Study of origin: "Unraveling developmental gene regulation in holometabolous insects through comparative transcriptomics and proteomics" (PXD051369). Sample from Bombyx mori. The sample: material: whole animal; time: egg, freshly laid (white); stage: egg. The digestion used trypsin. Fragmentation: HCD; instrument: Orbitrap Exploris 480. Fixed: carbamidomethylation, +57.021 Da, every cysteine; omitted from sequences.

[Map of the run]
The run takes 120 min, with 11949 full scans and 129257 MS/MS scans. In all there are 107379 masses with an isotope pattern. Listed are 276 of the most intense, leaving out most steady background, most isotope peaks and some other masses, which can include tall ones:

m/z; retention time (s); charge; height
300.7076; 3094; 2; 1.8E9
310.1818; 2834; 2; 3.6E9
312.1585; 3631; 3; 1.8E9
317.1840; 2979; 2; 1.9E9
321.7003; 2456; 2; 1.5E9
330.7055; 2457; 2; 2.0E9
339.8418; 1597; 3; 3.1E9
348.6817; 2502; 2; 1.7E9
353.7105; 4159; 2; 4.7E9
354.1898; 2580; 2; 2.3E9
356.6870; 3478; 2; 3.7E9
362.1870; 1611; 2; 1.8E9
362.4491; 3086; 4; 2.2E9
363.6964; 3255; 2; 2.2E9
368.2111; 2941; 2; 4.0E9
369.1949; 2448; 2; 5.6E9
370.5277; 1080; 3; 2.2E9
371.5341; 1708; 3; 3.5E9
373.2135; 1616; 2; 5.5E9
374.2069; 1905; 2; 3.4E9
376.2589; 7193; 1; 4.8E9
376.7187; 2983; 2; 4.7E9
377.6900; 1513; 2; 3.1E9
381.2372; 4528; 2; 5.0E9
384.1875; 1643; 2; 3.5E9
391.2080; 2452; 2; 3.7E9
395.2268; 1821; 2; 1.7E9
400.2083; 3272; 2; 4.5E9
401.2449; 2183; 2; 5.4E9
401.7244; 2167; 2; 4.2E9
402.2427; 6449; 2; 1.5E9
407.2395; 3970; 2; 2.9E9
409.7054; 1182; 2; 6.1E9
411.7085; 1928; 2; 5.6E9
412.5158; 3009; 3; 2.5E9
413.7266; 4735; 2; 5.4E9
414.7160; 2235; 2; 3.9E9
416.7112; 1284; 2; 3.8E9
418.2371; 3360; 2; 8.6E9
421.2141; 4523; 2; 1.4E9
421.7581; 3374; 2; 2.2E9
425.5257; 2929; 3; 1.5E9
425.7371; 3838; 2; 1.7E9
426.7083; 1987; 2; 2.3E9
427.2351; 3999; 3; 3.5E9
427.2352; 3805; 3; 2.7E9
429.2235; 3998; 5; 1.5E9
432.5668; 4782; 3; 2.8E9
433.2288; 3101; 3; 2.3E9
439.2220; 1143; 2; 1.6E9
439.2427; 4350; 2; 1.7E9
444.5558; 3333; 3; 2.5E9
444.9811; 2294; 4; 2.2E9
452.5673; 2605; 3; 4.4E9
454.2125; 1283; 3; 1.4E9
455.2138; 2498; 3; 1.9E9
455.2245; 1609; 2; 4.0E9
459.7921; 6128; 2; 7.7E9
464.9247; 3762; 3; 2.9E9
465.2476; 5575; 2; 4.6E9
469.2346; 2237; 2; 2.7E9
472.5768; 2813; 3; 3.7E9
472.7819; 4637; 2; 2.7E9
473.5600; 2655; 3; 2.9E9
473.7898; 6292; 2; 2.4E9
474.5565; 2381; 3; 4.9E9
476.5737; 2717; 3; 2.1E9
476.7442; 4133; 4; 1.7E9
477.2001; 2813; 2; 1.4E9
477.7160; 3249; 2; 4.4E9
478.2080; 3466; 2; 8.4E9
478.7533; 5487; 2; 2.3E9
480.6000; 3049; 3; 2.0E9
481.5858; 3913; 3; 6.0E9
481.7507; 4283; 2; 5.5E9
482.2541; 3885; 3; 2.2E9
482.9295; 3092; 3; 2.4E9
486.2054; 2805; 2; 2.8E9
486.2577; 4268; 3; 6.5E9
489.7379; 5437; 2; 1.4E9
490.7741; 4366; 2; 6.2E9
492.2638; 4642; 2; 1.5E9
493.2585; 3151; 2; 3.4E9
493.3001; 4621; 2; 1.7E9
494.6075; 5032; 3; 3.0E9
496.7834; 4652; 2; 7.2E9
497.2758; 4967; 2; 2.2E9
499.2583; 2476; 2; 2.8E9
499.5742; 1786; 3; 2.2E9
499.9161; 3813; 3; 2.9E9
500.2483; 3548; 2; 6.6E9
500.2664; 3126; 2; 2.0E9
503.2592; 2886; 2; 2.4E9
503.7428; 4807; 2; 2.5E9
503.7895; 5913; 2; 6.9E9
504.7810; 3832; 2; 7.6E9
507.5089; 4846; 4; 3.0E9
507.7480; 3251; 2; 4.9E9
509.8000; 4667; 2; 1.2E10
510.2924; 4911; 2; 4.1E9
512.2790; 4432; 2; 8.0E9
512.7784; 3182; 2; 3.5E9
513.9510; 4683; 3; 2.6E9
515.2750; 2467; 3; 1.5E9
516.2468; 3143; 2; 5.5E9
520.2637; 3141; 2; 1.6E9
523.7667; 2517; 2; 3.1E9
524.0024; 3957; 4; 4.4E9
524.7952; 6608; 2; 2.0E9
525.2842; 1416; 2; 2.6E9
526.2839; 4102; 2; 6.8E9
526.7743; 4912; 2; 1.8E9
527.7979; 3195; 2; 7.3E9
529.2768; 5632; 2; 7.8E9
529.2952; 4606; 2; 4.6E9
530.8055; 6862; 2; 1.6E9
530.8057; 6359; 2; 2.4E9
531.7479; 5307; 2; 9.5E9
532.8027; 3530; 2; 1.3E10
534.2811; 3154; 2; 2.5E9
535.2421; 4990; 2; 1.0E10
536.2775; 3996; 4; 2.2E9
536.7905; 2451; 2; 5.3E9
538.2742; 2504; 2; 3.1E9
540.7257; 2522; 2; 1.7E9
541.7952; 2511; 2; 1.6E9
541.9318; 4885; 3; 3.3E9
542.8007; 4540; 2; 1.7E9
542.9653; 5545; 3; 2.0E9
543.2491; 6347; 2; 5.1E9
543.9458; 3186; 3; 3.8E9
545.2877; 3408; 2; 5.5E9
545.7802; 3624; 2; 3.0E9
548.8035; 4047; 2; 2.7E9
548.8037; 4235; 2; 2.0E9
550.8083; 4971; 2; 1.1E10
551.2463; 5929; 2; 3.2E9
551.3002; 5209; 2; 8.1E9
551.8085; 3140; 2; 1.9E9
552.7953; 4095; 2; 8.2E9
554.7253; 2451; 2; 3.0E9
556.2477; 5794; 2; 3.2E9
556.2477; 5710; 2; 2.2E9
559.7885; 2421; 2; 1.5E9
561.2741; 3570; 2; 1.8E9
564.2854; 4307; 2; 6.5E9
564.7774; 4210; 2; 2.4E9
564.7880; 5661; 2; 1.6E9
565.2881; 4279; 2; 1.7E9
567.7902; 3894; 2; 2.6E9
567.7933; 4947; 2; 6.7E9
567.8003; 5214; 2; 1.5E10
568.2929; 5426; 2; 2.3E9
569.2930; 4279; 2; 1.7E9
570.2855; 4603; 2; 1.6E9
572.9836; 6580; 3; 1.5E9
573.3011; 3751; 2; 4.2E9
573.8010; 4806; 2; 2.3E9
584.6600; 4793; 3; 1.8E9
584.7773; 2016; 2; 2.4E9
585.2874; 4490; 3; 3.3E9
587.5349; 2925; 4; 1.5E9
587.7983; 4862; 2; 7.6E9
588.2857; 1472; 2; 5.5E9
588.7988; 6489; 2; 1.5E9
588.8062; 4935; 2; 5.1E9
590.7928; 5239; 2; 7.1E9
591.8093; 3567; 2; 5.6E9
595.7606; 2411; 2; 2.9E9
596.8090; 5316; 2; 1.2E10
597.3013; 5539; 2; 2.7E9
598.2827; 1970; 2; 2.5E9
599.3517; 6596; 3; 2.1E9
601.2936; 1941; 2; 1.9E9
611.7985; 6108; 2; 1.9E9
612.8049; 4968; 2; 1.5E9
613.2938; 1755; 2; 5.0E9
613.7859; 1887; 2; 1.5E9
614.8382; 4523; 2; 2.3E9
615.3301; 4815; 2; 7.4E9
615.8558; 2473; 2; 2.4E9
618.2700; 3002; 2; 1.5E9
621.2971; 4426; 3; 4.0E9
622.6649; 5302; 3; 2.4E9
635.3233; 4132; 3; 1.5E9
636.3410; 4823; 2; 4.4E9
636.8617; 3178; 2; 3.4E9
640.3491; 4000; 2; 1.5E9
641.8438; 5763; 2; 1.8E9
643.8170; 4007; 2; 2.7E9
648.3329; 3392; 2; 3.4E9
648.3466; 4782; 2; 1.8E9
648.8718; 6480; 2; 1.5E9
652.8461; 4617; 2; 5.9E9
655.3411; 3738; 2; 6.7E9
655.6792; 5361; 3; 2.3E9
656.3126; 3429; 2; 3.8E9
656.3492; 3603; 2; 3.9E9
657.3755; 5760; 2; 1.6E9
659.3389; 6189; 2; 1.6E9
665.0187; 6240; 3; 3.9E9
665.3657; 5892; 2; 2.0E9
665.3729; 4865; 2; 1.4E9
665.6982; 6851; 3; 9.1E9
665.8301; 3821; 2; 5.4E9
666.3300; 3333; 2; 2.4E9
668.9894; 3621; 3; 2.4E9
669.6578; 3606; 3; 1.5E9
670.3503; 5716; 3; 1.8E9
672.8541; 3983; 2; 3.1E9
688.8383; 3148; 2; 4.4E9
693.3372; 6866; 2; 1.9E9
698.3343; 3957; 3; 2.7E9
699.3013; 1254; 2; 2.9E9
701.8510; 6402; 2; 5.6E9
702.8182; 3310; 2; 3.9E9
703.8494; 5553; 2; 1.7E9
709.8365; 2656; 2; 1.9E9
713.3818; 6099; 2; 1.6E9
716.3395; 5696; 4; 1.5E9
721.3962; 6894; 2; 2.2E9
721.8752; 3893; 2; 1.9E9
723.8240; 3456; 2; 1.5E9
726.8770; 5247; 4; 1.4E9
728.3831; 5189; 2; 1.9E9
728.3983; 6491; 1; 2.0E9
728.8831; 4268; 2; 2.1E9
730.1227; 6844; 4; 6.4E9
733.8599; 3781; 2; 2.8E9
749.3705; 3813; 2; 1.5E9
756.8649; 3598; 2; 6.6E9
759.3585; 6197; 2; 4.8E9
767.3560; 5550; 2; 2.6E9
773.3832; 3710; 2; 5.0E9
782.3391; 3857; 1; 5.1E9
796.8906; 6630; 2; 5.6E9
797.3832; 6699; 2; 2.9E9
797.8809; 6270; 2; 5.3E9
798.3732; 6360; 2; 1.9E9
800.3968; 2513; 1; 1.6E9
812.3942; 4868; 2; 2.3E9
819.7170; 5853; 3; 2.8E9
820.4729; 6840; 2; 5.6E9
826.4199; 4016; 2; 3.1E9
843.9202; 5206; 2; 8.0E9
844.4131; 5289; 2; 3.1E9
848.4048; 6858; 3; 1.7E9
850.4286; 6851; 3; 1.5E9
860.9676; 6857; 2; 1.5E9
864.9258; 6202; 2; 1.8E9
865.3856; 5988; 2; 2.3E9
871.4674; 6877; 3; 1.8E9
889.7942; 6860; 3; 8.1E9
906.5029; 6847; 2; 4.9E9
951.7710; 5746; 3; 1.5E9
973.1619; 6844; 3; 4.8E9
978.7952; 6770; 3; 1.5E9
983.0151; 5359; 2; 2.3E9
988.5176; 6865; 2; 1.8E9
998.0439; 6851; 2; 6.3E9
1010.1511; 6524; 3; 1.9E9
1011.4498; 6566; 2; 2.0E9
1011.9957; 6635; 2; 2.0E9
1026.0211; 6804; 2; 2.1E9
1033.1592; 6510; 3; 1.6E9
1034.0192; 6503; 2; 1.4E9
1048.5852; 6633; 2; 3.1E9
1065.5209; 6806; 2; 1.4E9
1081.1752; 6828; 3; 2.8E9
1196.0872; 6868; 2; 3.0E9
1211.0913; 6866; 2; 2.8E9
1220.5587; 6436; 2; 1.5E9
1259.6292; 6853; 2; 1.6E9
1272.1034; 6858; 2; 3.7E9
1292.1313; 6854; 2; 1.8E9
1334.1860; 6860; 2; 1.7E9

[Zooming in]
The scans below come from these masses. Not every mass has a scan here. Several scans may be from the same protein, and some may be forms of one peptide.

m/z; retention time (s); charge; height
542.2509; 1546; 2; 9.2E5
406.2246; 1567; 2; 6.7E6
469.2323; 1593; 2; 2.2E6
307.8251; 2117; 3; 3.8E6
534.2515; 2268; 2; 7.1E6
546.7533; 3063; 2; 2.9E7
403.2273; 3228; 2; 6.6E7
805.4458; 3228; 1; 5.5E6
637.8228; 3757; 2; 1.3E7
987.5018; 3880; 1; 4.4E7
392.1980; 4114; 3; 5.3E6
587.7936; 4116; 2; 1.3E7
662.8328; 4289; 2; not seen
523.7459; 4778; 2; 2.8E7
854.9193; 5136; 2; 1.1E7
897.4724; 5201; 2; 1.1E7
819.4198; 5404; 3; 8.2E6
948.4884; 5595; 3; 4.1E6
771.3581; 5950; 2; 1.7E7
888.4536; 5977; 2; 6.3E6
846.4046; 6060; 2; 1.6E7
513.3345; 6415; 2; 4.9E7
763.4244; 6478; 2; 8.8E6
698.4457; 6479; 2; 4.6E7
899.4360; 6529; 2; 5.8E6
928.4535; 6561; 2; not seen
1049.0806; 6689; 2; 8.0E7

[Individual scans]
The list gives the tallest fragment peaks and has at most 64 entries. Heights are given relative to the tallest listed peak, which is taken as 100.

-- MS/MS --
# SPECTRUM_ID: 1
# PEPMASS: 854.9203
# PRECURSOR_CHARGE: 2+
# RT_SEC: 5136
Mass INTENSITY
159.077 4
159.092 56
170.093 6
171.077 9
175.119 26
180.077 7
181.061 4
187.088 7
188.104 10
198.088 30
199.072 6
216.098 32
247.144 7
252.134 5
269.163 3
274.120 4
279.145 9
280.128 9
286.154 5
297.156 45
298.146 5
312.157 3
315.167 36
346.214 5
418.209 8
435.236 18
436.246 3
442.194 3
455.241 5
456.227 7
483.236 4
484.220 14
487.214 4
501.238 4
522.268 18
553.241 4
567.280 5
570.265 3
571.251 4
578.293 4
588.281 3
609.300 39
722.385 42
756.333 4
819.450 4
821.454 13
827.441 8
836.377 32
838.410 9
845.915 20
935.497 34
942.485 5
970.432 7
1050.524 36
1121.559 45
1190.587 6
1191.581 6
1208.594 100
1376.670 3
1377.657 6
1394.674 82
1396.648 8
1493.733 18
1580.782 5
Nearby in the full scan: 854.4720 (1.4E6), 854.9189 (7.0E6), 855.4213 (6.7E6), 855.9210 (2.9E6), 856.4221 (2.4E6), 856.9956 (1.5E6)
Interpreted peaks:
175.119 → y1
435.236 → y3
522.268 → y4
609.300 → y5
722.385 → y6
821.454 → y7
935.497 → y8
1050.524 → y9
1121.559 → y10
1208.594 → y11
1394.674 → y12
1493.733 → y13
1580.782 → y14
216.098 → b2
315.167 → b3
588.281 → b5
418.209 → y3-NH3
1190.587 → y11-H2O
1376.670 → y12-H2O
1377.657 → y12-NH3
198.088 → b2-H2O
199.072 → b2-NH3
297.156 → b3-H2O
483.236 → b4-H2O
484.220 → b4-NH3
570.265 → b5-H2O
571.251 → b5-NH3
756.333 → b7-H2O
970.432 → b9-NH3
188.104 → a2
845.915 → precursor-H2O++
159.077 → int. SA
274.120 → int. WS
286.154 → int. VW
159.092 → W immonium
1191.581 → y11-H2O 13C
Likeliest peptide: QSVWSADNVISSPYR
Certainty: 0.99
Other possibilities: none close

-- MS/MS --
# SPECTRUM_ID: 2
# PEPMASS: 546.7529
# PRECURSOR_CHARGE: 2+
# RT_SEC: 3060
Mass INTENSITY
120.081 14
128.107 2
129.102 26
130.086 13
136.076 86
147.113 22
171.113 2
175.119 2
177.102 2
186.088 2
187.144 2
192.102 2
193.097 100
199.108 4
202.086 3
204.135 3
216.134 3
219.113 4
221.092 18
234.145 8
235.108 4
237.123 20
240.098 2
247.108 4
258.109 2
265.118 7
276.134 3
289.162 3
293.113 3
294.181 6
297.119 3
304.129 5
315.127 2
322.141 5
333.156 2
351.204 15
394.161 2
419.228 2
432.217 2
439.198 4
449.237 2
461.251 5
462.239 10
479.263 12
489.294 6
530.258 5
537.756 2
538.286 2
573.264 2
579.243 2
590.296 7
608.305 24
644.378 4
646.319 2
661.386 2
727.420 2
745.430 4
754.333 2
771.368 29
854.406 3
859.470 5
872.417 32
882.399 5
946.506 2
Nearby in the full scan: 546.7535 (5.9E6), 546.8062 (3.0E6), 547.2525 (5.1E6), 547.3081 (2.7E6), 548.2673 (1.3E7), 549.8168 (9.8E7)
Interpreted peaks:
147.113 → y1
294.181 → y2
351.204 → y3
479.263 → y4
608.305 → y5
771.368 → y6
872.417 → y7
221.092 → b2
322.141 → b3
129.102 → y1-H2O
130.086 → y1-NH3
461.251 → y4-H2O
462.239 → y4-NH3
590.296 → y5-H2O
854.406 → y7-H2O
304.129 → b3-H2O
193.097 → a2
186.088 → int. QG
237.123 → int. YT-CO
240.098 → int. EQ-H2O
247.108 → int. YT-H2O
258.109 → int. EQ
265.118 → int. YT
293.113 → int. YE
333.156 → int. QGF
394.161 → int. TYE
120.081 → F immonium
136.076 → Y immonium
Likeliest peptide: GYTYEQGFK
Certainty: 0.99
Other possibilities: none close

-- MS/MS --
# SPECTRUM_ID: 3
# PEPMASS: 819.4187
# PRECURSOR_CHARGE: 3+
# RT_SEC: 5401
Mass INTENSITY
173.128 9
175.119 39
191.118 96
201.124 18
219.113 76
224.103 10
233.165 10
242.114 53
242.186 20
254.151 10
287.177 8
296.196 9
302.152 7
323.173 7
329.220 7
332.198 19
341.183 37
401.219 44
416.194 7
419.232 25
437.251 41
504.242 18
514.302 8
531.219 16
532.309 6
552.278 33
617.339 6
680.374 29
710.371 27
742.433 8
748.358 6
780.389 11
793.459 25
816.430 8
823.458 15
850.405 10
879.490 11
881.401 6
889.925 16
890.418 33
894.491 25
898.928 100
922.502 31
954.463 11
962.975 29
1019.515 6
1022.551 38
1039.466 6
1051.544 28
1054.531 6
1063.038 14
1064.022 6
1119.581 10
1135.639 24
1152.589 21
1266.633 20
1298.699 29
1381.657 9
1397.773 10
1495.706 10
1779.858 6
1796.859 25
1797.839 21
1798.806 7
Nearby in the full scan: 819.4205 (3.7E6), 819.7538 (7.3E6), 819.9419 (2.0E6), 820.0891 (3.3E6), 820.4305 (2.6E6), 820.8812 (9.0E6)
Interpreted peaks:
175.119 → y1
437.251 → y3
552.278 → y4
680.374 → y5
793.459 → y6
922.502 → y7
1152.589 → y9
1266.633 → y10
1381.657 → y11
1495.706 → y12
748.358 → y12++
850.405 → y14++
1796.859 → y15
898.928 → y15++
962.975 → y16++
1019.515 → y17++
1063.038 → y18++
1119.581 → y19++
219.113 → b2
332.198 → b3
419.232 → b4
532.309 → b5
889.925 → y15-H2O++
890.418 → y15-NH3++
954.463 → y16-NH3++
1054.531 → y18-NH3++
401.219 → b4-H2O
514.302 → b5-H2O
191.118 → a2
173.128 → int. IS-CO
201.124 → int. IS
242.186 → int. LK
302.152 → int. PGF
329.220 → int. SLK
416.194 → int. PGFN
531.219 → int. PGFND
Likeliest peptide: AFISLKPGFNDNSE(+14.02)ELKDYVR
Certainty: 0.55
Other possibilities: none close

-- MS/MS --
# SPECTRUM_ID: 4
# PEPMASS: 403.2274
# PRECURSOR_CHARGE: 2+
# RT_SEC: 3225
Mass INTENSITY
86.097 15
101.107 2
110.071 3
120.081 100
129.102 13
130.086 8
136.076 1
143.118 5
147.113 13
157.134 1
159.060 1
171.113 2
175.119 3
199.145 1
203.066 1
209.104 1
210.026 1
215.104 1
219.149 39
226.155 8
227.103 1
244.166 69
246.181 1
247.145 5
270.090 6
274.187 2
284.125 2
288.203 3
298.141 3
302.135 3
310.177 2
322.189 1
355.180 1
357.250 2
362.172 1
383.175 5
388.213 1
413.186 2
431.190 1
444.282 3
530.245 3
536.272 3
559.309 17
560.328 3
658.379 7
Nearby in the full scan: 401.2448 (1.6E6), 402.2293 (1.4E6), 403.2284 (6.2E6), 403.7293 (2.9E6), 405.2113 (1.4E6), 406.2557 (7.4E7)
Interpreted peaks:
147.113 → y1
244.166 → y2
357.250 → y3
444.282 → y4
559.309 → y5
658.379 → y6
247.145 → b2
362.172 → b3
129.102 → y1-H2O
130.086 → y1-NH3
226.155 → y2-H2O
431.190 → b4-H2O
219.149 → a2
203.066 → int. DS
215.104 → int. VD
284.125 → int. VDS-H2O
302.135 → int. VDS
86.097 → L/I immonium
101.107 → K immonium
120.081 → F immonium
Likeliest peptide: FVDSIPK
Certainty: 0.99
Other possibilities: none close

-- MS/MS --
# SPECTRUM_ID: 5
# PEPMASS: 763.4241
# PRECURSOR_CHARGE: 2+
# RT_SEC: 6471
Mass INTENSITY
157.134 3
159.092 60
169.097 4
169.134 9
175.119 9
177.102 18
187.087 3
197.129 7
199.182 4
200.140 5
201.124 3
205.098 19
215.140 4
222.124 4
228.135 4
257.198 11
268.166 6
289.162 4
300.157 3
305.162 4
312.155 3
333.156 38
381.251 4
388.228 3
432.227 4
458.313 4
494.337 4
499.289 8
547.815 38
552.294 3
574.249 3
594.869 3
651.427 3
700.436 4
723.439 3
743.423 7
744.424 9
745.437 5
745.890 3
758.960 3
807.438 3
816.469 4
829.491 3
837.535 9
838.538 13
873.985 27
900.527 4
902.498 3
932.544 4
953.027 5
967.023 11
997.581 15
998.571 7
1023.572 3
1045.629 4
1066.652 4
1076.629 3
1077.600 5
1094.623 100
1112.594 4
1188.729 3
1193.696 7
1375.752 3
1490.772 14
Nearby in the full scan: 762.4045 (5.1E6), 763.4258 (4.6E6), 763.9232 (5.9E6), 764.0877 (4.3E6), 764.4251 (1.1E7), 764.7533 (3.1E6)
Interpreted peaks:
175.119 → y1
458.313 → y4
700.436 → y6
900.527 → y8
997.581 → y9
499.289 → y9++
1094.623 → y10
547.815 → y10++
1193.696 → y11
205.098 → b2
333.156 → b3
432.227 → b4
1077.600 → y10-NH3
187.087 → b2-H2O
177.102 → a2
305.162 → a3
169.097 → int. PA
169.134 → int. VP-CO
197.129 → int. VP
200.140 → int. QV-CO
228.135 → int. QV
300.157 → int. EAV
Likeliest peptide: GFQVPPAELEAVLR
Certainty: 0.99
Other possibilities: none close

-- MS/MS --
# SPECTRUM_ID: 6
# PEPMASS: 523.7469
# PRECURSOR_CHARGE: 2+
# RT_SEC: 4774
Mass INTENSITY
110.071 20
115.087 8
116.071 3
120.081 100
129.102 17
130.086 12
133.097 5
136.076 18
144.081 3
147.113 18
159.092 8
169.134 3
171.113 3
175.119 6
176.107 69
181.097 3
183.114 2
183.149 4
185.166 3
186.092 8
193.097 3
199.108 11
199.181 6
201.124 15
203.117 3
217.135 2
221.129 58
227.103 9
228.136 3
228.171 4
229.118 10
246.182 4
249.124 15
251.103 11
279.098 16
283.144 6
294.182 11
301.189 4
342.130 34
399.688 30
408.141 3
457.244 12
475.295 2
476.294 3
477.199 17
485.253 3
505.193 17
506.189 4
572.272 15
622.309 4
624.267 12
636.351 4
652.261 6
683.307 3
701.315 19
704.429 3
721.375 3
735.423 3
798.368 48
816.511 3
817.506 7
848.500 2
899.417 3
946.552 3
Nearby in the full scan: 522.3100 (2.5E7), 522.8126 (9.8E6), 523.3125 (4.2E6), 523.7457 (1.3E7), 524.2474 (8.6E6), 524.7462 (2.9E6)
Interpreted peaks:
147.113 → y1
294.182 → y2
457.244 → y3
572.272 → y4
701.315 → y5
798.368 → y6
399.688 → y6++
899.417 → y7
249.124 → b2
129.102 → y1-H2O
130.086 → y1-NH3
683.307 → y5-H2O
221.129 → a2
171.113 → int. TP-CO
181.097 → int. TP-H2O
199.108 → int. TP
227.103 → int. PE
251.103 → int. DY-CO
279.098 → int. DY
342.130 → int. PED
408.141 → int. EDY
505.193 → int. PEDY
652.261 → int. PEDYF
120.081 → F immonium
136.076 → Y immonium
Likeliest peptide: FTPEDYFK
Certainty: 0.99
Other possibilities: none close

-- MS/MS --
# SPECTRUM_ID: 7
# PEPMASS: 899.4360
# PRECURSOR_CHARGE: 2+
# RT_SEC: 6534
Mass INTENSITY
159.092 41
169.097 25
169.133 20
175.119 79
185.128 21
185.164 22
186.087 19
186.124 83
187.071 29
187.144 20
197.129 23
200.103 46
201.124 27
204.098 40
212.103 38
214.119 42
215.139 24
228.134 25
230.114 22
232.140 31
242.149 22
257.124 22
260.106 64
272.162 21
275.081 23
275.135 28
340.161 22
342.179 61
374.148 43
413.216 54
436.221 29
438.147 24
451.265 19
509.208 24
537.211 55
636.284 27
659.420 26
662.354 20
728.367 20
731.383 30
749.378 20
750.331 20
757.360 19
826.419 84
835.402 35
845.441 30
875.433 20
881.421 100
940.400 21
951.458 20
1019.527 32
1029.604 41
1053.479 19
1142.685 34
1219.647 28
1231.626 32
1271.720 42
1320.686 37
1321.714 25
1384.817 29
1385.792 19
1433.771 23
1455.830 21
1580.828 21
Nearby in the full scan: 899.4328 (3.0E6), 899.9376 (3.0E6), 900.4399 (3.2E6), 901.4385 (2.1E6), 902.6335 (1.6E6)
Interpreted peaks:
204.098 → y2
275.135 → y3
260.106 → b2
374.148 → b3
537.211 → b4
636.284 → b5
750.331 → b6
940.400 → b7
1053.479 → b8
186.087 → y2-H2O
187.071 → y2-NH3
257.124 → y3-H2O
728.367 → y7-NH3
159.092 → W immonium
Likeliest peptide: VCNYVNW(+3.99)IQQTIAAN
Certainty: 0.90
Other possibilities: none close

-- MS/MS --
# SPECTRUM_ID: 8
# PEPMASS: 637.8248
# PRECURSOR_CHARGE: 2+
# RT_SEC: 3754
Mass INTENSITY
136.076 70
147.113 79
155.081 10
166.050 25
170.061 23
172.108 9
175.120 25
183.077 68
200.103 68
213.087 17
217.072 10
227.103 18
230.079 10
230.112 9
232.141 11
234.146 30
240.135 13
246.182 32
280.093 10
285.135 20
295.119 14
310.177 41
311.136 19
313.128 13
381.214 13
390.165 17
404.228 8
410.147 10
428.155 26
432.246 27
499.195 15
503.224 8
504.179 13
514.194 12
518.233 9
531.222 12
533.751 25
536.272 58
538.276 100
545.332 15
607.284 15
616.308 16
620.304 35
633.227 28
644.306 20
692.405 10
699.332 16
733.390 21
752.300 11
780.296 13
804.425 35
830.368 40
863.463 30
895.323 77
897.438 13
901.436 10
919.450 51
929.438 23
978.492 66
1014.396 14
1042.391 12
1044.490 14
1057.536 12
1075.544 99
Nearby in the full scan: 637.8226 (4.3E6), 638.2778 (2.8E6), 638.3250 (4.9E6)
Interpreted peaks:
147.113 → y1
246.182 → y2
432.246 → y4
545.332 → y5
692.405 → y6
863.463 → y8
978.492 → y9
1075.544 → y10
538.276 → y10++
200.103 → b2
1057.536 → y10-H2O
183.077 → b2-NH3
172.108 → a2
531.222 → int. PN(+0.98)GNF
644.306 → int. PN(+0.98)GNFI
Likeliest peptide: AQPN(+0.98)GNFIGEVK
Certainty: 0.99
Other possibilities: none close

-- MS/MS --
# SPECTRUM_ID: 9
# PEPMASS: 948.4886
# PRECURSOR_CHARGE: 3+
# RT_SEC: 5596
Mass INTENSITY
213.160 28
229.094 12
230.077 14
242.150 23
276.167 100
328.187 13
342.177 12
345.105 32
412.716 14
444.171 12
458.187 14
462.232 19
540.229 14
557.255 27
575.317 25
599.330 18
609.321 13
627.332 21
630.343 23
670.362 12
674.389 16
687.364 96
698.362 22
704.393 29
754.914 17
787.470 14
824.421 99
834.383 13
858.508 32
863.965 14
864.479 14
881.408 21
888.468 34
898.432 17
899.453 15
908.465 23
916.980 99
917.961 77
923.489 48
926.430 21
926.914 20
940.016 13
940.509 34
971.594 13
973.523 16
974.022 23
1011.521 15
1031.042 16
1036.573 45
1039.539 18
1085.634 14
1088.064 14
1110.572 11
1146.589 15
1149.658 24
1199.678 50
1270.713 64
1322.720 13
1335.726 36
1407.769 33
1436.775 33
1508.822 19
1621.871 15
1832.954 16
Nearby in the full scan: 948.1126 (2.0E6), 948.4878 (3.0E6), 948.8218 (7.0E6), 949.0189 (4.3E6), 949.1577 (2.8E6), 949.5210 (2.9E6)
Interpreted peaks:
630.343 → y5
687.364 → y6
824.421 → y7
412.716 → y7++
923.489 → y8
1036.573 → y9
1149.658 → y10
1335.726 → y12
1436.775 → y13
888.468 → y16++
1832.954 → y17
916.980 → y17++
973.523 → y18++
213.160 → b2
328.187 → b3
557.255 → b5
898.432 → b8
1011.521 → b9
908.465 → y17-NH3++
540.229 → b5-NH3
881.408 → b8-NH3
229.094 → int. NN
230.077 → int. DN
342.177 → int. LNN
345.105 → int. DND
458.187 → int. DNDL
974.022 → y18++ 13C
Likeliest peptide: IVDNDLNNIGPNQTGEILVHGPQVMR
Certainty: 0.99
Other possibilities: none close
Looks chimeric with: VAAFTHANNIALVIADTR, 2+, precursor 949.02. Ions: b3 242.150, y2 276.167, y4 462.232, y5 575.317, b6 627.332, y6 674.389, b7 698.362, y7 787.470, y8 858.508, y9 971.594, b10 1039.539, y10 1085.634, b11 1110.572, y11 1199.678, y12 1270.713, b13 1322.720, y13 1407.769, y14 1508.822, b16 1621.871

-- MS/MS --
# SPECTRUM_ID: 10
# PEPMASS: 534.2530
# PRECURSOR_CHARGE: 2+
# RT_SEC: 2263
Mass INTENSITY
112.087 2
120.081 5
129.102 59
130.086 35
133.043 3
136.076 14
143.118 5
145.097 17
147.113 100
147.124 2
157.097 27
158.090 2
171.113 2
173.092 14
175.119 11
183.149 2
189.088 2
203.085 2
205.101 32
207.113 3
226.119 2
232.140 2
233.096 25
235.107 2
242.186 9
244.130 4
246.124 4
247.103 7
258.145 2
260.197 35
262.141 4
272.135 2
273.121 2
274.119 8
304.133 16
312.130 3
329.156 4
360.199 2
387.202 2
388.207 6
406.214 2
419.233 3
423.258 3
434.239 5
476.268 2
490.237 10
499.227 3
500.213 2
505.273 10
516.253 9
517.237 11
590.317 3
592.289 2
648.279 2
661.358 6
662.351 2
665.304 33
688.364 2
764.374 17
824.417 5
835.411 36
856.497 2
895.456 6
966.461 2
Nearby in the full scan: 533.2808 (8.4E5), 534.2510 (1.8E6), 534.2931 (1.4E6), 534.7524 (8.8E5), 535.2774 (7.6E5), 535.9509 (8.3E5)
Interpreted peaks:
175.119 → y1
232.140 → y2
434.239 → y4
505.273 → y5
665.304 → y6
764.374 → y7
835.411 → y8
233.096 → b2
304.133 → b3
158.090 → y1-NH3
648.279 → y6-NH3
205.101 → a2
112.087 → R-NH3 immonium
133.043 → C(cam) immonium
Likeliest peptide: TMAVCATTGR
Certainty: 0.99
Other possibilities: none close

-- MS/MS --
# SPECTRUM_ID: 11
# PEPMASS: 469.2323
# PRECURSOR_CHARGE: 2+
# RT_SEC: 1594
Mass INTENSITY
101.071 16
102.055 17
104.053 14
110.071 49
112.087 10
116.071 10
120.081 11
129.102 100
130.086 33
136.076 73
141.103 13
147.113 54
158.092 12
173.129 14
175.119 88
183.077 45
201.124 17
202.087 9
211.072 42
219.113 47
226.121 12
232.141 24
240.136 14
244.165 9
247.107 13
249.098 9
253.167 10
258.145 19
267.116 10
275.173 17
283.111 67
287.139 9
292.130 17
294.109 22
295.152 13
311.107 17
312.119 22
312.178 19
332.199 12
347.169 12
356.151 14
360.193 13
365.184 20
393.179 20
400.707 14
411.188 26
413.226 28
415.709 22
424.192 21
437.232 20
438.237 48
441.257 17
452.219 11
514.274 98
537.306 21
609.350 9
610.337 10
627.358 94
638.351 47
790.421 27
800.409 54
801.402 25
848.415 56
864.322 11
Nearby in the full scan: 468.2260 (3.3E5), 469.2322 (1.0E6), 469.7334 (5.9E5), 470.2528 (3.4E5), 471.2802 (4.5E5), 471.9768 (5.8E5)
Interpreted peaks:
175.119 → y1
312.178 → y2
413.226 → y3
514.274 → y4
627.358 → y5
790.421 → y6
311.107 → b2
424.192 → b3
158.092 → y1-NH3
295.152 → y2-NH3
609.350 → y5-H2O
610.337 → y5-NH3
247.107 → b2-CH4SO
360.193 → b3-CH4SO
283.111 → a2
437.232 → precursor-CH4SO++
104.053 → M immonium
110.071 → H immonium
112.087 → R-NH3 immonium
136.076 → Y immonium
Likeliest peptide: M(+15.99)YLTTHR
Certainty: 0.99
Other possibilities: none close

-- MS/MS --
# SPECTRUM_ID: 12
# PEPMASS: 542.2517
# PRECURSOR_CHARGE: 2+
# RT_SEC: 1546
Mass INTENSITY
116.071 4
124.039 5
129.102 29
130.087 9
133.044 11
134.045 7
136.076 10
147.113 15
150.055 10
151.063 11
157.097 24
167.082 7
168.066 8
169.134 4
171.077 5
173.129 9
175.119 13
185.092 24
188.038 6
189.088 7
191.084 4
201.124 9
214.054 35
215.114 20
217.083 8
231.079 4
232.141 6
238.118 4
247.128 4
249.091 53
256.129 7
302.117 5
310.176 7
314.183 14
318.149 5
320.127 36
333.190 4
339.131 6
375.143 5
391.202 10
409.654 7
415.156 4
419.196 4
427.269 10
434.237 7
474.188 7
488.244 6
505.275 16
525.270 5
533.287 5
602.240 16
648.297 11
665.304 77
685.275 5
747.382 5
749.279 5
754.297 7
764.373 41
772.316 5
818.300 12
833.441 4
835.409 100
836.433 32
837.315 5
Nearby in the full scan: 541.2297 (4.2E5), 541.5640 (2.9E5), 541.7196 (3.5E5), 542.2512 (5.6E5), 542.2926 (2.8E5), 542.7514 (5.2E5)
Compared with scan 10, the neutral mass is about 16.00 Da heavier. The peaks in common include that scan's y1, y2, y4, y5, y6, y7 and y8. Shifted by that mass: scan 10's b2 to 249.091, b3 to 320.127.
Interpreted peaks:
175.119 → y1
232.141 → y2
333.190 → y3
434.237 → y4
505.275 → y5
665.304 → y6
764.373 → y7
835.409 → y8
249.091 → b2
320.127 → b3
419.196 → b4
215.114 → y2-NH3
488.244 → y5-NH3
185.092 → b2-CH4SO
231.079 → b2-H2O
256.129 → b3-CH4SO
302.117 → b3-H2O
391.202 → a4
318.149 → int. M(+15.99)AV
133.044 → C(cam) immonium
Likeliest peptide: TM(+15.99)AVCATTGR
Certainty: 0.99
Other possibilities: none close

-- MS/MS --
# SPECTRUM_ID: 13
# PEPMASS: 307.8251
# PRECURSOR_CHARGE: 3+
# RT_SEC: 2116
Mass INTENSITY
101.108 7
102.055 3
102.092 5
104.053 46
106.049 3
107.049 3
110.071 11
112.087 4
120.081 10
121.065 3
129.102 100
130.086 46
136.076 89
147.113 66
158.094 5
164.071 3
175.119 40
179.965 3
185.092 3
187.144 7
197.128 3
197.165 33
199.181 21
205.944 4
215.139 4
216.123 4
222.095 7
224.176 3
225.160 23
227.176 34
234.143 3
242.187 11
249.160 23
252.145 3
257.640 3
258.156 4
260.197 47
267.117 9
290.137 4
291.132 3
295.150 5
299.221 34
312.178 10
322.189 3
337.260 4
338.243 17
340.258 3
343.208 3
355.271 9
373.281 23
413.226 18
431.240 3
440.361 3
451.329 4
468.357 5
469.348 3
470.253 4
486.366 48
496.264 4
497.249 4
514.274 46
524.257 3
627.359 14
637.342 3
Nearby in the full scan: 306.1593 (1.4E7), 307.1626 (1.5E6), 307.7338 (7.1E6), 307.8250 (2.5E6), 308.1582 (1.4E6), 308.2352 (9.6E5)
Relative to scan 11, the neutral mass is about 16.00 Da lighter. Shared peaks include that scan's y1, y2, y3, y4 and y5.
Interpreted peaks:
175.119 → y1
312.178 → y2
413.226 → y3
514.274 → y4
257.640 → y4++
627.359 → y5
158.094 → y1-NH3
295.150 → y2-NH3
496.264 → y4-H2O
497.249 → y4-NH3
267.117 → a2
104.053 → M immonium
110.071 → H immonium
112.087 → R-NH3 immonium
136.076 → Y immonium
Likeliest peptide: MYLTTHR
Certainty: 0.99
Other possibilities: none close

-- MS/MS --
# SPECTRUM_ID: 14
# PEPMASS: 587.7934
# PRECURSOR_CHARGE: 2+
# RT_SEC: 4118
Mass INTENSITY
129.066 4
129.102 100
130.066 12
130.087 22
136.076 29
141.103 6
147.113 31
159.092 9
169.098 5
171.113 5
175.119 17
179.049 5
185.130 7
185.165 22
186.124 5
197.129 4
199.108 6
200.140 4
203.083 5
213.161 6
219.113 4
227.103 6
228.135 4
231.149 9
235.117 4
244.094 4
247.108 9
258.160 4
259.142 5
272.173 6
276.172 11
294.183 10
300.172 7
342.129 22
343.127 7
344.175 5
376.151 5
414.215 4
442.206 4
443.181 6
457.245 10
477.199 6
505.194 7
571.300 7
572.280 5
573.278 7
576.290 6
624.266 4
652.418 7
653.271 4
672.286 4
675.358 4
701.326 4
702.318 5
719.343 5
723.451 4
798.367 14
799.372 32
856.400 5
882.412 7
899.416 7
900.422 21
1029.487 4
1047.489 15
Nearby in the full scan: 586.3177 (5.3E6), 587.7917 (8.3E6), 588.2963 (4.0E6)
Relative to scan 6, this peptide measures about 128.09 Da heavier. Recurring here: scan 6's y1, y2, y3, y4, y5, y6 and y7.
Interpreted peaks:
147.113 → y1
294.183 → y2
457.245 → y3
572.280 → y4
701.326 → y5
798.367 → y6
899.416 → y7
276.172 → b2
129.102 → y1-H2O
130.087 → y1-NH3
258.160 → b2-H2O
259.142 → b2-NH3
342.129 → int. PED
443.181 → int. TPED
505.194 → int. PEDY
136.076 → Y immonium
Likeliest peptide: KFTPEDYFK
Certainty: 0.99
Other possibilities: none close

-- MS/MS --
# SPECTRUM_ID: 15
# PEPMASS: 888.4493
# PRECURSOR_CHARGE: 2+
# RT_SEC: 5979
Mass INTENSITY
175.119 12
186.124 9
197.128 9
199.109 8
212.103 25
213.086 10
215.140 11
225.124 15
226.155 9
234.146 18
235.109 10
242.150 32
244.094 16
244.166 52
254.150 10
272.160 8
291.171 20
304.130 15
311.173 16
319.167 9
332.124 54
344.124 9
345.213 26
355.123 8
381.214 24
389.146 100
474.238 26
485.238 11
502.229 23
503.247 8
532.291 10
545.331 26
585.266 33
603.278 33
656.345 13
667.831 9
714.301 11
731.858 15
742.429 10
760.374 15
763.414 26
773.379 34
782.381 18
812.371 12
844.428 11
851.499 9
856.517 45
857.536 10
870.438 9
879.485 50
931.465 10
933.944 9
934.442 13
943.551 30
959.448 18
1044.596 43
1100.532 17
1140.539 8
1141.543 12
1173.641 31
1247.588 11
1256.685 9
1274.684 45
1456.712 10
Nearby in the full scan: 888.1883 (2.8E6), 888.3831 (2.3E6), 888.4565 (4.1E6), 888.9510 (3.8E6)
Interpreted peaks:
244.166 → y2
345.213 → y3
545.331 → y5
856.517 → y8
943.551 → y9
1044.596 → y10
1173.641 → y11
1274.684 → y12
332.124 → b3
389.146 → b4
502.229 → b5
603.278 → b6
226.155 → y2-H2O
742.429 → y7-NH3
1256.685 → y12-H2O
585.266 → b6-H2O
714.301 → b7-H2O
304.130 → a3
474.238 → a5
197.128 → int. LT-H2O
199.109 → int. PT
215.140 → int. LT
254.150 → int. GLT-H2O
272.160 → int. GLT
Likeliest peptide: (-17.03)-QGYGLTETSPTISLTPK
Certainty: 0.90
Other possibilities: none close

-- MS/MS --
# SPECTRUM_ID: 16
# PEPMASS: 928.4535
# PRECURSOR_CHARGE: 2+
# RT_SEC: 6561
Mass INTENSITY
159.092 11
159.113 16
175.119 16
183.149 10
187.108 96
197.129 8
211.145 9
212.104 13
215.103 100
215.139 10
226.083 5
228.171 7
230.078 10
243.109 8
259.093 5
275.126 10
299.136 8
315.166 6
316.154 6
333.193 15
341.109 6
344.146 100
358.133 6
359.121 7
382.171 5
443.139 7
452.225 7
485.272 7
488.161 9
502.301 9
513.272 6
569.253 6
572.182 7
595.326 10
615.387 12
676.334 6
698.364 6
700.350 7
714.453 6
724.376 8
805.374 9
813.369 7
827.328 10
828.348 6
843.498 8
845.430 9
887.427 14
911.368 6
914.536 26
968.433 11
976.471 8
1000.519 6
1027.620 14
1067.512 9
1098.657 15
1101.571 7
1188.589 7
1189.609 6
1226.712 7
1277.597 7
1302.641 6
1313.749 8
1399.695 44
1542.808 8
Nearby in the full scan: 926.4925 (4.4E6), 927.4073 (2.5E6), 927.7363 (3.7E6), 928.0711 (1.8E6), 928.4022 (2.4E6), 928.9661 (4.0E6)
Interpreted peaks:
333.193 → y2
595.326 → y4
724.376 → y5
887.427 → y6
1000.519 → y7
1101.571 → y8
1188.589 → y9
1302.641 → y10
1399.695 → y11
700.350 → y11++
215.103 → b2
344.146 → b3
187.108 → a2
316.154 → a3
183.149 → int. IP-CO
197.129 → int. TL-H2O
211.145 → int. IP
212.104 → int. PN
215.139 → int. TL
299.136 → int. PNS
513.272 → int. PNSTL
676.334 → int. PNSTLY
159.092 → W immonium
Likeliest peptide: DVEIPNSTLYEYVWK
Certainty: 0.90
Other possibilities: none close

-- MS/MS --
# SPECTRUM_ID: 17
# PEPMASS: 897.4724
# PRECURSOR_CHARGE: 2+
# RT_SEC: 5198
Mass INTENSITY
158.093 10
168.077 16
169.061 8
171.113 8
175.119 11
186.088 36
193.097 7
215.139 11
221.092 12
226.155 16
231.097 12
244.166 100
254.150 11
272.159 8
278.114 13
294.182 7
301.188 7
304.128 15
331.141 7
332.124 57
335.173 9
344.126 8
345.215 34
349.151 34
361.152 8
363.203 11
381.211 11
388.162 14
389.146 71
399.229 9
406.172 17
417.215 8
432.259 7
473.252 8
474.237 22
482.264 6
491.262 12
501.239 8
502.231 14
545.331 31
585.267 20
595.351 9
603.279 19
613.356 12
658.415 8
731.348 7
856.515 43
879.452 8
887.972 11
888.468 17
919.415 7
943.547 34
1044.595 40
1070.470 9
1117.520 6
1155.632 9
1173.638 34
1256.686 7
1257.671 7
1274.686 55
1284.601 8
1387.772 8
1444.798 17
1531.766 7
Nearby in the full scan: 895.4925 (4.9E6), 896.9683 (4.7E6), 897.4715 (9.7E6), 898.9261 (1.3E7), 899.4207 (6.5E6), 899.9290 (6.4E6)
Interpreted peaks:
244.166 → y2
345.215 → y3
545.331 → y5
658.415 → y6
856.515 → y8
943.547 → y9
1044.595 → y10
1173.638 → y11
1274.686 → y12
1387.772 → y13
1444.798 → y14
186.088 → b2
349.151 → b3
406.172 → b4
226.155 → y2-H2O
1155.632 → y11-H2O
1256.686 → y12-H2O
168.077 → b2-H2O
169.061 → b2-NH3
331.141 → b3-H2O
332.124 → b3-NH3
388.162 → b4-H2O
389.146 → b4-NH3
502.231 → b5-NH3
603.279 → b6-NH3
919.415 → b9-H2O
1117.520 → b11-H2O
1531.766 → b15-H2O
158.093 → a2
887.972 → precursor-H2O++
171.113 → int. GL
193.097 → int. GY-CO
215.139 → int. LT
221.092 → int. GY
231.097 → int. TE
254.150 → int. GLT-H2O
272.159 → int. GLT
278.114 → int. GYG
613.356 → int. PTISLT
888.468 → precursor-H2O++ 13C
Likeliest peptide: QGYGLTETSPTISLTPK via the M+1 peak
Certainty: 0.99
Other possibilities: none close

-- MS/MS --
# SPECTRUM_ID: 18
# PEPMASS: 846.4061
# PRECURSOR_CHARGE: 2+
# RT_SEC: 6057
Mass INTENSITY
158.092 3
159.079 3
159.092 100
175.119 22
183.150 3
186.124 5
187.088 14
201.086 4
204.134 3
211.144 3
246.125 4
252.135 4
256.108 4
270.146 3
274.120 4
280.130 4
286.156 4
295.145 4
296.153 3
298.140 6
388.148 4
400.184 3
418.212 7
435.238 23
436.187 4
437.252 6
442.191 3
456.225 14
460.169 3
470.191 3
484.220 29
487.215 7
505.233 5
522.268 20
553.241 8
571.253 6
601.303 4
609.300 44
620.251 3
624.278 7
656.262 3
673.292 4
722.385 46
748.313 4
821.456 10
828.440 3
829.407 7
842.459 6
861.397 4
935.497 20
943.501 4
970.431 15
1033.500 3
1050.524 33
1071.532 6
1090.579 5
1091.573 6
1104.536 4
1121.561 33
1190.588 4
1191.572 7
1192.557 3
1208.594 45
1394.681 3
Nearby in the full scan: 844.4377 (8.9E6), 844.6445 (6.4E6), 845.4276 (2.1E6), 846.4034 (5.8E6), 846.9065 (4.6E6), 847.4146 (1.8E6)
Compared with scan 1, this peptide measures about 17.03 Da lighter. The peaks in common include that scan's y5, y6, y7, y8, y9, y10, y11 and y12. Shifted by that mass: that scan's b3 to 298.140, b5 to 571.253.
Interpreted peaks:
175.119 → y1
435.238 → y3
522.268 → y4
609.300 → y5
722.385 → y6
821.456 → y7
935.497 → y8
1050.524 → y9
1121.561 → y10
1208.594 → y11
1394.681 → y12
298.140 → b3
484.220 → b4
571.253 → b5
970.431 → b9
158.092 → y1-NH3
418.212 → y3-NH3
1033.500 → y9-NH3
1104.536 → y10-NH3
1190.588 → y11-H2O
1191.572 → y11-NH3
280.130 → b3-H2O
553.241 → b5-H2O
624.278 → b6-H2O
270.146 → a3
456.225 → a4
159.079 → int. SA
246.125 → int. WS-CO
256.108 → int. WS-H2O
274.120 → int. WS
286.156 → int. VW
388.148 → int. SADN
400.184 → int. ADNV
159.092 → W immonium
Likeliest peptide: (-17.03)-QSVWSADNVISSPYR
Certainty: 0.99
Other possibilities: none close

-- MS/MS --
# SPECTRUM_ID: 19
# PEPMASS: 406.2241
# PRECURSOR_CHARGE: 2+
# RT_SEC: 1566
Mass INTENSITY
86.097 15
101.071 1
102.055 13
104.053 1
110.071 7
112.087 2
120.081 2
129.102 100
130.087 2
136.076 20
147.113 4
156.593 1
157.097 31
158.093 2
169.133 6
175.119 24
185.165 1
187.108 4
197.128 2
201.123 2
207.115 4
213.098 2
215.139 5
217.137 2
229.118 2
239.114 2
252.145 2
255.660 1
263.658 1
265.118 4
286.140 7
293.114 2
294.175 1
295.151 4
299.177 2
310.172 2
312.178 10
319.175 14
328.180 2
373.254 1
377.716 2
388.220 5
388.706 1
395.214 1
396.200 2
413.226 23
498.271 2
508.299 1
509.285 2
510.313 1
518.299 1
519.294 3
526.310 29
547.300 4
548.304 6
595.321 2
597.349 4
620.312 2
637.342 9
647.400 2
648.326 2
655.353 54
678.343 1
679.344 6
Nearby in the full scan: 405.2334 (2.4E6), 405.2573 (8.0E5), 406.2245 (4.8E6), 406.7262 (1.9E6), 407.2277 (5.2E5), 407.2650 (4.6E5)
Interpreted peaks:
175.119 → y1
312.178 → y2
413.226 → y3
526.310 → y4
263.658 → y4++
655.353 → y5
328.180 → y5++
377.716 → y6++
157.097 → b2
286.140 → b3
158.093 → y1-NH3
295.151 → y2-NH3
395.214 → y3-H2O
396.200 → y3-NH3
508.299 → y4-H2O
509.285 → y4-NH3
129.102 → a2
197.128 → int. LT-H2O
201.123 → int. VE-CO
215.139 → int. LT
229.118 → int. VE
239.114 → int. TH
86.097 → L/I immonium
102.055 → E immonium
110.071 → H immonium
112.087 → R-NH3 immonium
Likeliest peptide: GVELTHR
Certainty: 0.95
Other possibilities: none close

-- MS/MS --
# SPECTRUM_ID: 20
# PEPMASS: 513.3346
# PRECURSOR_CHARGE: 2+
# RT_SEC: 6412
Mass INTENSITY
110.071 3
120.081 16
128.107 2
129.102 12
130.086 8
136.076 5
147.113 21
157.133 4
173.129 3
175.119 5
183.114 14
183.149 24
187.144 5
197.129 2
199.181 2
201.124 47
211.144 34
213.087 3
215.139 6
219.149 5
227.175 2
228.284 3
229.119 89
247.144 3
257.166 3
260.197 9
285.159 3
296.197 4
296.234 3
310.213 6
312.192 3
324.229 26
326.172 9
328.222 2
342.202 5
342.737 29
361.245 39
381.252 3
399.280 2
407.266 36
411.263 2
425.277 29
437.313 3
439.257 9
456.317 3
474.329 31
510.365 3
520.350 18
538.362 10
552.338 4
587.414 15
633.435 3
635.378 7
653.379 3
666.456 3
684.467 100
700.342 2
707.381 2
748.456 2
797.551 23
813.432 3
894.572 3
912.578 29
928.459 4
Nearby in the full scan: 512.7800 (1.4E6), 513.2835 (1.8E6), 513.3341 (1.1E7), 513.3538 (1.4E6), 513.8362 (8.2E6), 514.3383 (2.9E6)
Interpreted peaks:
147.113 → y1
260.197 → y2
361.245 → y3
474.329 → y4
587.414 → y5
684.467 → y6
342.737 → y6++
797.551 → y7
399.280 → y7++
912.578 → y8
229.119 → b2
342.202 → b3
439.257 → b4
552.338 → b5
129.102 → y1-H2O
130.086 → y1-NH3
456.317 → y4-H2O
666.456 → y6-H2O
894.572 → y8-H2O
748.456 → b7-H2O
201.124 → a2
411.263 → a4
183.149 → int. LP-CO
187.144 → int. IT-CO
197.129 → int. IT-H2O
199.181 → int. II-CO
211.144 → int. LP
215.139 → int. IT
227.175 → int. II
310.213 → int. IIT-H2O
324.229 → int. LPI
326.172 → int. DLP
328.222 → int. IIT
425.277 → int. PIIT
437.313 → int. LPII
538.362 → int. PIITI
Likeliest peptide: IDLPIITIK
Certainty: 0.99
Other possibilities: none close

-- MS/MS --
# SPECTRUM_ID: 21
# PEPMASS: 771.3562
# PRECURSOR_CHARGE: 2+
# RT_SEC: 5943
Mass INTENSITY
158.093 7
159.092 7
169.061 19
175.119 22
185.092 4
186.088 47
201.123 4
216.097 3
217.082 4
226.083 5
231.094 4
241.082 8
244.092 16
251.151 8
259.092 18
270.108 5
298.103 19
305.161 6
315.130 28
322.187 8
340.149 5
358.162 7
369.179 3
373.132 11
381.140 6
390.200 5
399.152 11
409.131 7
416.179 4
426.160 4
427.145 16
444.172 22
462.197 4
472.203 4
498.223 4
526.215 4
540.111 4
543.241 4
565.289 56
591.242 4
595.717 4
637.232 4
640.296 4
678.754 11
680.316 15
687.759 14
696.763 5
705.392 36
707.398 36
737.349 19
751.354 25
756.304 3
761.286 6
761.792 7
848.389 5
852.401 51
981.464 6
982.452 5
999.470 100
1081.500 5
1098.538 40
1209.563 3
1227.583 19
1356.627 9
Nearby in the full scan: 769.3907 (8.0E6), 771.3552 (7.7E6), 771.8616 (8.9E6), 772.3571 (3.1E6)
Interpreted peaks:
175.119 → y1
322.187 → y2
565.289 → y4
680.316 → y5
751.354 → y6
852.401 → y7
999.470 → y8
1098.538 → y9
1227.583 → y10
1356.627 → y11
186.088 → b2
315.130 → b3
444.172 → b4
543.241 → b5
305.161 → y2-NH3
981.464 → y8-H2O
982.452 → y8-NH3
1209.563 → y10-H2O
169.061 → b2-NH3
298.103 → b3-NH3
426.160 → b4-H2O
427.145 → b4-NH3
526.215 → b5-NH3
158.093 → a2
416.179 → a4
216.097 → int. NE-CO
226.083 → int. NE-H2O
241.082 → int. EE-H2O
244.092 → int. NE
259.092 → int. EE
340.149 → int. EEV-H2O
358.162 → int. EEV
472.203 → int. NEEV
159.092 → W immonium
Likeliest peptide: ANEEVFTADGWFR
Certainty: 0.99
Other possibilities: none close

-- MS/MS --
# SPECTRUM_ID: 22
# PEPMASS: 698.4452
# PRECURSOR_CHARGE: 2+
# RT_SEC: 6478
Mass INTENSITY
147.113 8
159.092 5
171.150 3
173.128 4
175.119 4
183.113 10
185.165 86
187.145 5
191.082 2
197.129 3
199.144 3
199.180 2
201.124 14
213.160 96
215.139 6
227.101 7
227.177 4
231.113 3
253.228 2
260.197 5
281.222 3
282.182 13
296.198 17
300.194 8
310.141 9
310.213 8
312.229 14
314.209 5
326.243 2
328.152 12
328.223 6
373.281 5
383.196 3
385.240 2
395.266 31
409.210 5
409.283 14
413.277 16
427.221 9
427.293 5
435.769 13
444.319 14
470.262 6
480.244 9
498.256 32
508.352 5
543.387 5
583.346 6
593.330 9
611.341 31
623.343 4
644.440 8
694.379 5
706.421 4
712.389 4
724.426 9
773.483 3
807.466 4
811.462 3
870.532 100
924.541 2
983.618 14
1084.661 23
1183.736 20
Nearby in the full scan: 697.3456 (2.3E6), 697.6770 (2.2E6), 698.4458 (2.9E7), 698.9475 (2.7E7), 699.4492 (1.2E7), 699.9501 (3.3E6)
Interpreted peaks:
147.113 → y1
260.197 → y2
373.281 → y3
444.319 → y4
543.387 → y5
644.440 → y6
773.483 → y7
870.532 → y8
435.769 → y8++
983.618 → y9
1084.661 → y10
1183.736 → y11
213.160 → b2
312.229 → b3
413.277 → b4
427.293 → y4-NH3
314.209 → y6-NH3++
395.266 → b4-H2O
508.352 → b5-H2O
185.165 → a2
171.150 → int. VV-CO
173.128 → int. VT-CO
183.113 → int. VT-H2O
187.145 → int. TL-CO
197.129 → int. TL-H2O
199.144 → int. VV
199.180 → int. II-CO
201.124 → int. VT
215.139 → int. TL
227.101 → int. PE
227.177 → int. II
282.182 → int. VVT-H2O
300.194 → int. VVT
310.141 → int. PET-H2O
328.152 → int. PET
427.221 → int. PETV
498.256 → int. PETVA
611.341 → int. PETVAI
Likeliest peptide: IVVTLPETVAIIK
Certainty: 0.99
Other possibilities: none close

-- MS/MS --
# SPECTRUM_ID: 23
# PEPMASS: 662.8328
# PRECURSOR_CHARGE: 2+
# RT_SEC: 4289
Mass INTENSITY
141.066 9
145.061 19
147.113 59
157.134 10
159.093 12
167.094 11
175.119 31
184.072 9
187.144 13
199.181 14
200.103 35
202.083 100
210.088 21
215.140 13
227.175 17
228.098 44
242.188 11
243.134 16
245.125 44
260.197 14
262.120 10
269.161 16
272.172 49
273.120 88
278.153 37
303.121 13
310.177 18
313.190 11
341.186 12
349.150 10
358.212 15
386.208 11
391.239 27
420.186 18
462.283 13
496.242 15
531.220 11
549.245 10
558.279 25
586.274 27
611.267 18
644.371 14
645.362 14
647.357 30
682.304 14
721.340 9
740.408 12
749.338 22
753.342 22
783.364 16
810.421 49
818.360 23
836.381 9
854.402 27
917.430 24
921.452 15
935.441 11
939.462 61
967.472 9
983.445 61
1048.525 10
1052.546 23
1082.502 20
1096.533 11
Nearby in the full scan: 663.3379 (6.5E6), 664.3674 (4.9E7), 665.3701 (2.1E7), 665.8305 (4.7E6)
Interpreted peaks:
147.113 → y1
260.197 → y2
391.239 → y3
647.357 → y6
810.421 → y7
939.462 → y8
1052.546 → y9
145.061 → b2
202.083 → b3
273.120 → b4
386.208 → b5
242.188 → y2-H2O
921.452 → y8-H2O
184.072 → b3-H2O
245.125 → a4
358.212 → a5
349.150 → int. YGQ
420.186 → int. YGQA
Likeliest peptide: SGGAIEYGQAMLK
Certainty: 0.99
Other possibilities: none close

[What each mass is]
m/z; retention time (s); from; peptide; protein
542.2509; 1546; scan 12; TM(+15.99)AVCATTGR; Luciferin 4-monooxygenase (A0A8R1WI92)
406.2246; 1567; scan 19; GVELTHR; Luciferin 4-monooxygenase (A0A8R1WI92)
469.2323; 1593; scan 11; M(+15.99)YLTTHR; Vacuolar protein-sorting-associated protein 36 (A0A8R2AUY3)
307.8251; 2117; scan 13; MYLTTHR; Vacuolar protein-sorting-associated protein 36 (A0A8R2AUY3)
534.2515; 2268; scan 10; TMAVCATTGR; Luciferin 4-monooxygenase (A0A8R1WI92)
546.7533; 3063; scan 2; GYTYEQGFK; Luciferin 4-monooxygenase (A0A8R1WI92)
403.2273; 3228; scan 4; FVDSIPK; Luciferin 4-monooxygenase (A0A8R1WI92)
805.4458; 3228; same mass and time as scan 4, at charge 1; FVDSIPK; Luciferin 4-monooxygenase (A0A8R1WI92)
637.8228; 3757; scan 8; AQPN(+0.98)GNFIGEVK; Vacuolar protein-sorting-associated protein 36 (A0A8R2AUY3)
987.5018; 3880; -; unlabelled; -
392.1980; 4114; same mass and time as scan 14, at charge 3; KFTPEDYFK; Luciferin 4-monooxygenase (A0A8R1WI92)
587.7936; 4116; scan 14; KFTPEDYFK; Luciferin 4-monooxygenase (A0A8R1WI92)
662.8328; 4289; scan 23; SGGAIEYGQAMLK; Vacuolar protein-sorting-associated protein 36 (A0A8R2AUY3)
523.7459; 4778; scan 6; FTPEDYFK; Luciferin 4-monooxygenase (A0A8R1WI92)
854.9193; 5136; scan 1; QSVWSADNVISSPYR; Luciferin 4-monooxygenase (A0A8R1WI92)
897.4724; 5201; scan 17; QGYGLTETSPTISLTPK via the M+1 peak; Luciferin 4-monooxygenase (A0A8R1WI92)
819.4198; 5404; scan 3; AFISLKPGFNDNSE(+14.02)ELKDYVR (uncertain); Luciferin 4-monooxygenase (A0A8R1WI92), if the peptide is right
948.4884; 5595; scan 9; IVDNDLNNIGPNQTGEILVHGPQVMR; Luciferin 4-monooxygenase (A0A8R1WI92)
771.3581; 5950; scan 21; ANEEVFTADGWFR; Luciferin 4-monooxygenase (A0A8R1WI92)
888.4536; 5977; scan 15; (-17.03)-QGYGLTETSPTISLTPK; Luciferin 4-monooxygenase (A0A8R1WI92)
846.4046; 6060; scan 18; (-17.03)-QSVWSADNVISSPYR; Luciferin 4-monooxygenase (A0A8R1WI92)
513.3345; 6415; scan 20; IDLPIITIK; Luciferin 4-monooxygenase (A0A8R1WI92)
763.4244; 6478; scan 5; GFQVPPAELEAVLR; Luciferin 4-monooxygenase (A0A8R1WI92)
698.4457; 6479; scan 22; IVVTLPETVAIIK; Luciferin 4-monooxygenase (A0A8R1WI92)
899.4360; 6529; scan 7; VCNYVNW(+3.99)IQQTIAAN; Trypsin (P00761) of Sus scrofa, a contaminant
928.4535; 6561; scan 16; DVEIPNSTLYEYVWK; Luciferin 4-monooxygenase (A0A8R1WI92)
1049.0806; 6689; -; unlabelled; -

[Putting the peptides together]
- Scans 1, 2, 4, 5, 6, 9, 10, 12, 14, 15, 16, 17, 18, 19, 20, 21 and 22: 14 peptides of Luciferin 4-monooxygenase (101747041, A0A8R1WI92). These scans cover residues 20-49, 58-76, 144-156, 164-172, 224-230, 289-297, 361-377, 397-422, 430-442, 469-482 and 540-546 of its 563 residues. Scan 3 may belong here too.
- Scans 8, 11, 13 and 23: 3 peptides of Vacuolar protein-sorting-associated protein 36 (A0A8R2AUY3). These scans cover residues 47-53, 96-107 and 114-126 of its 293 residues.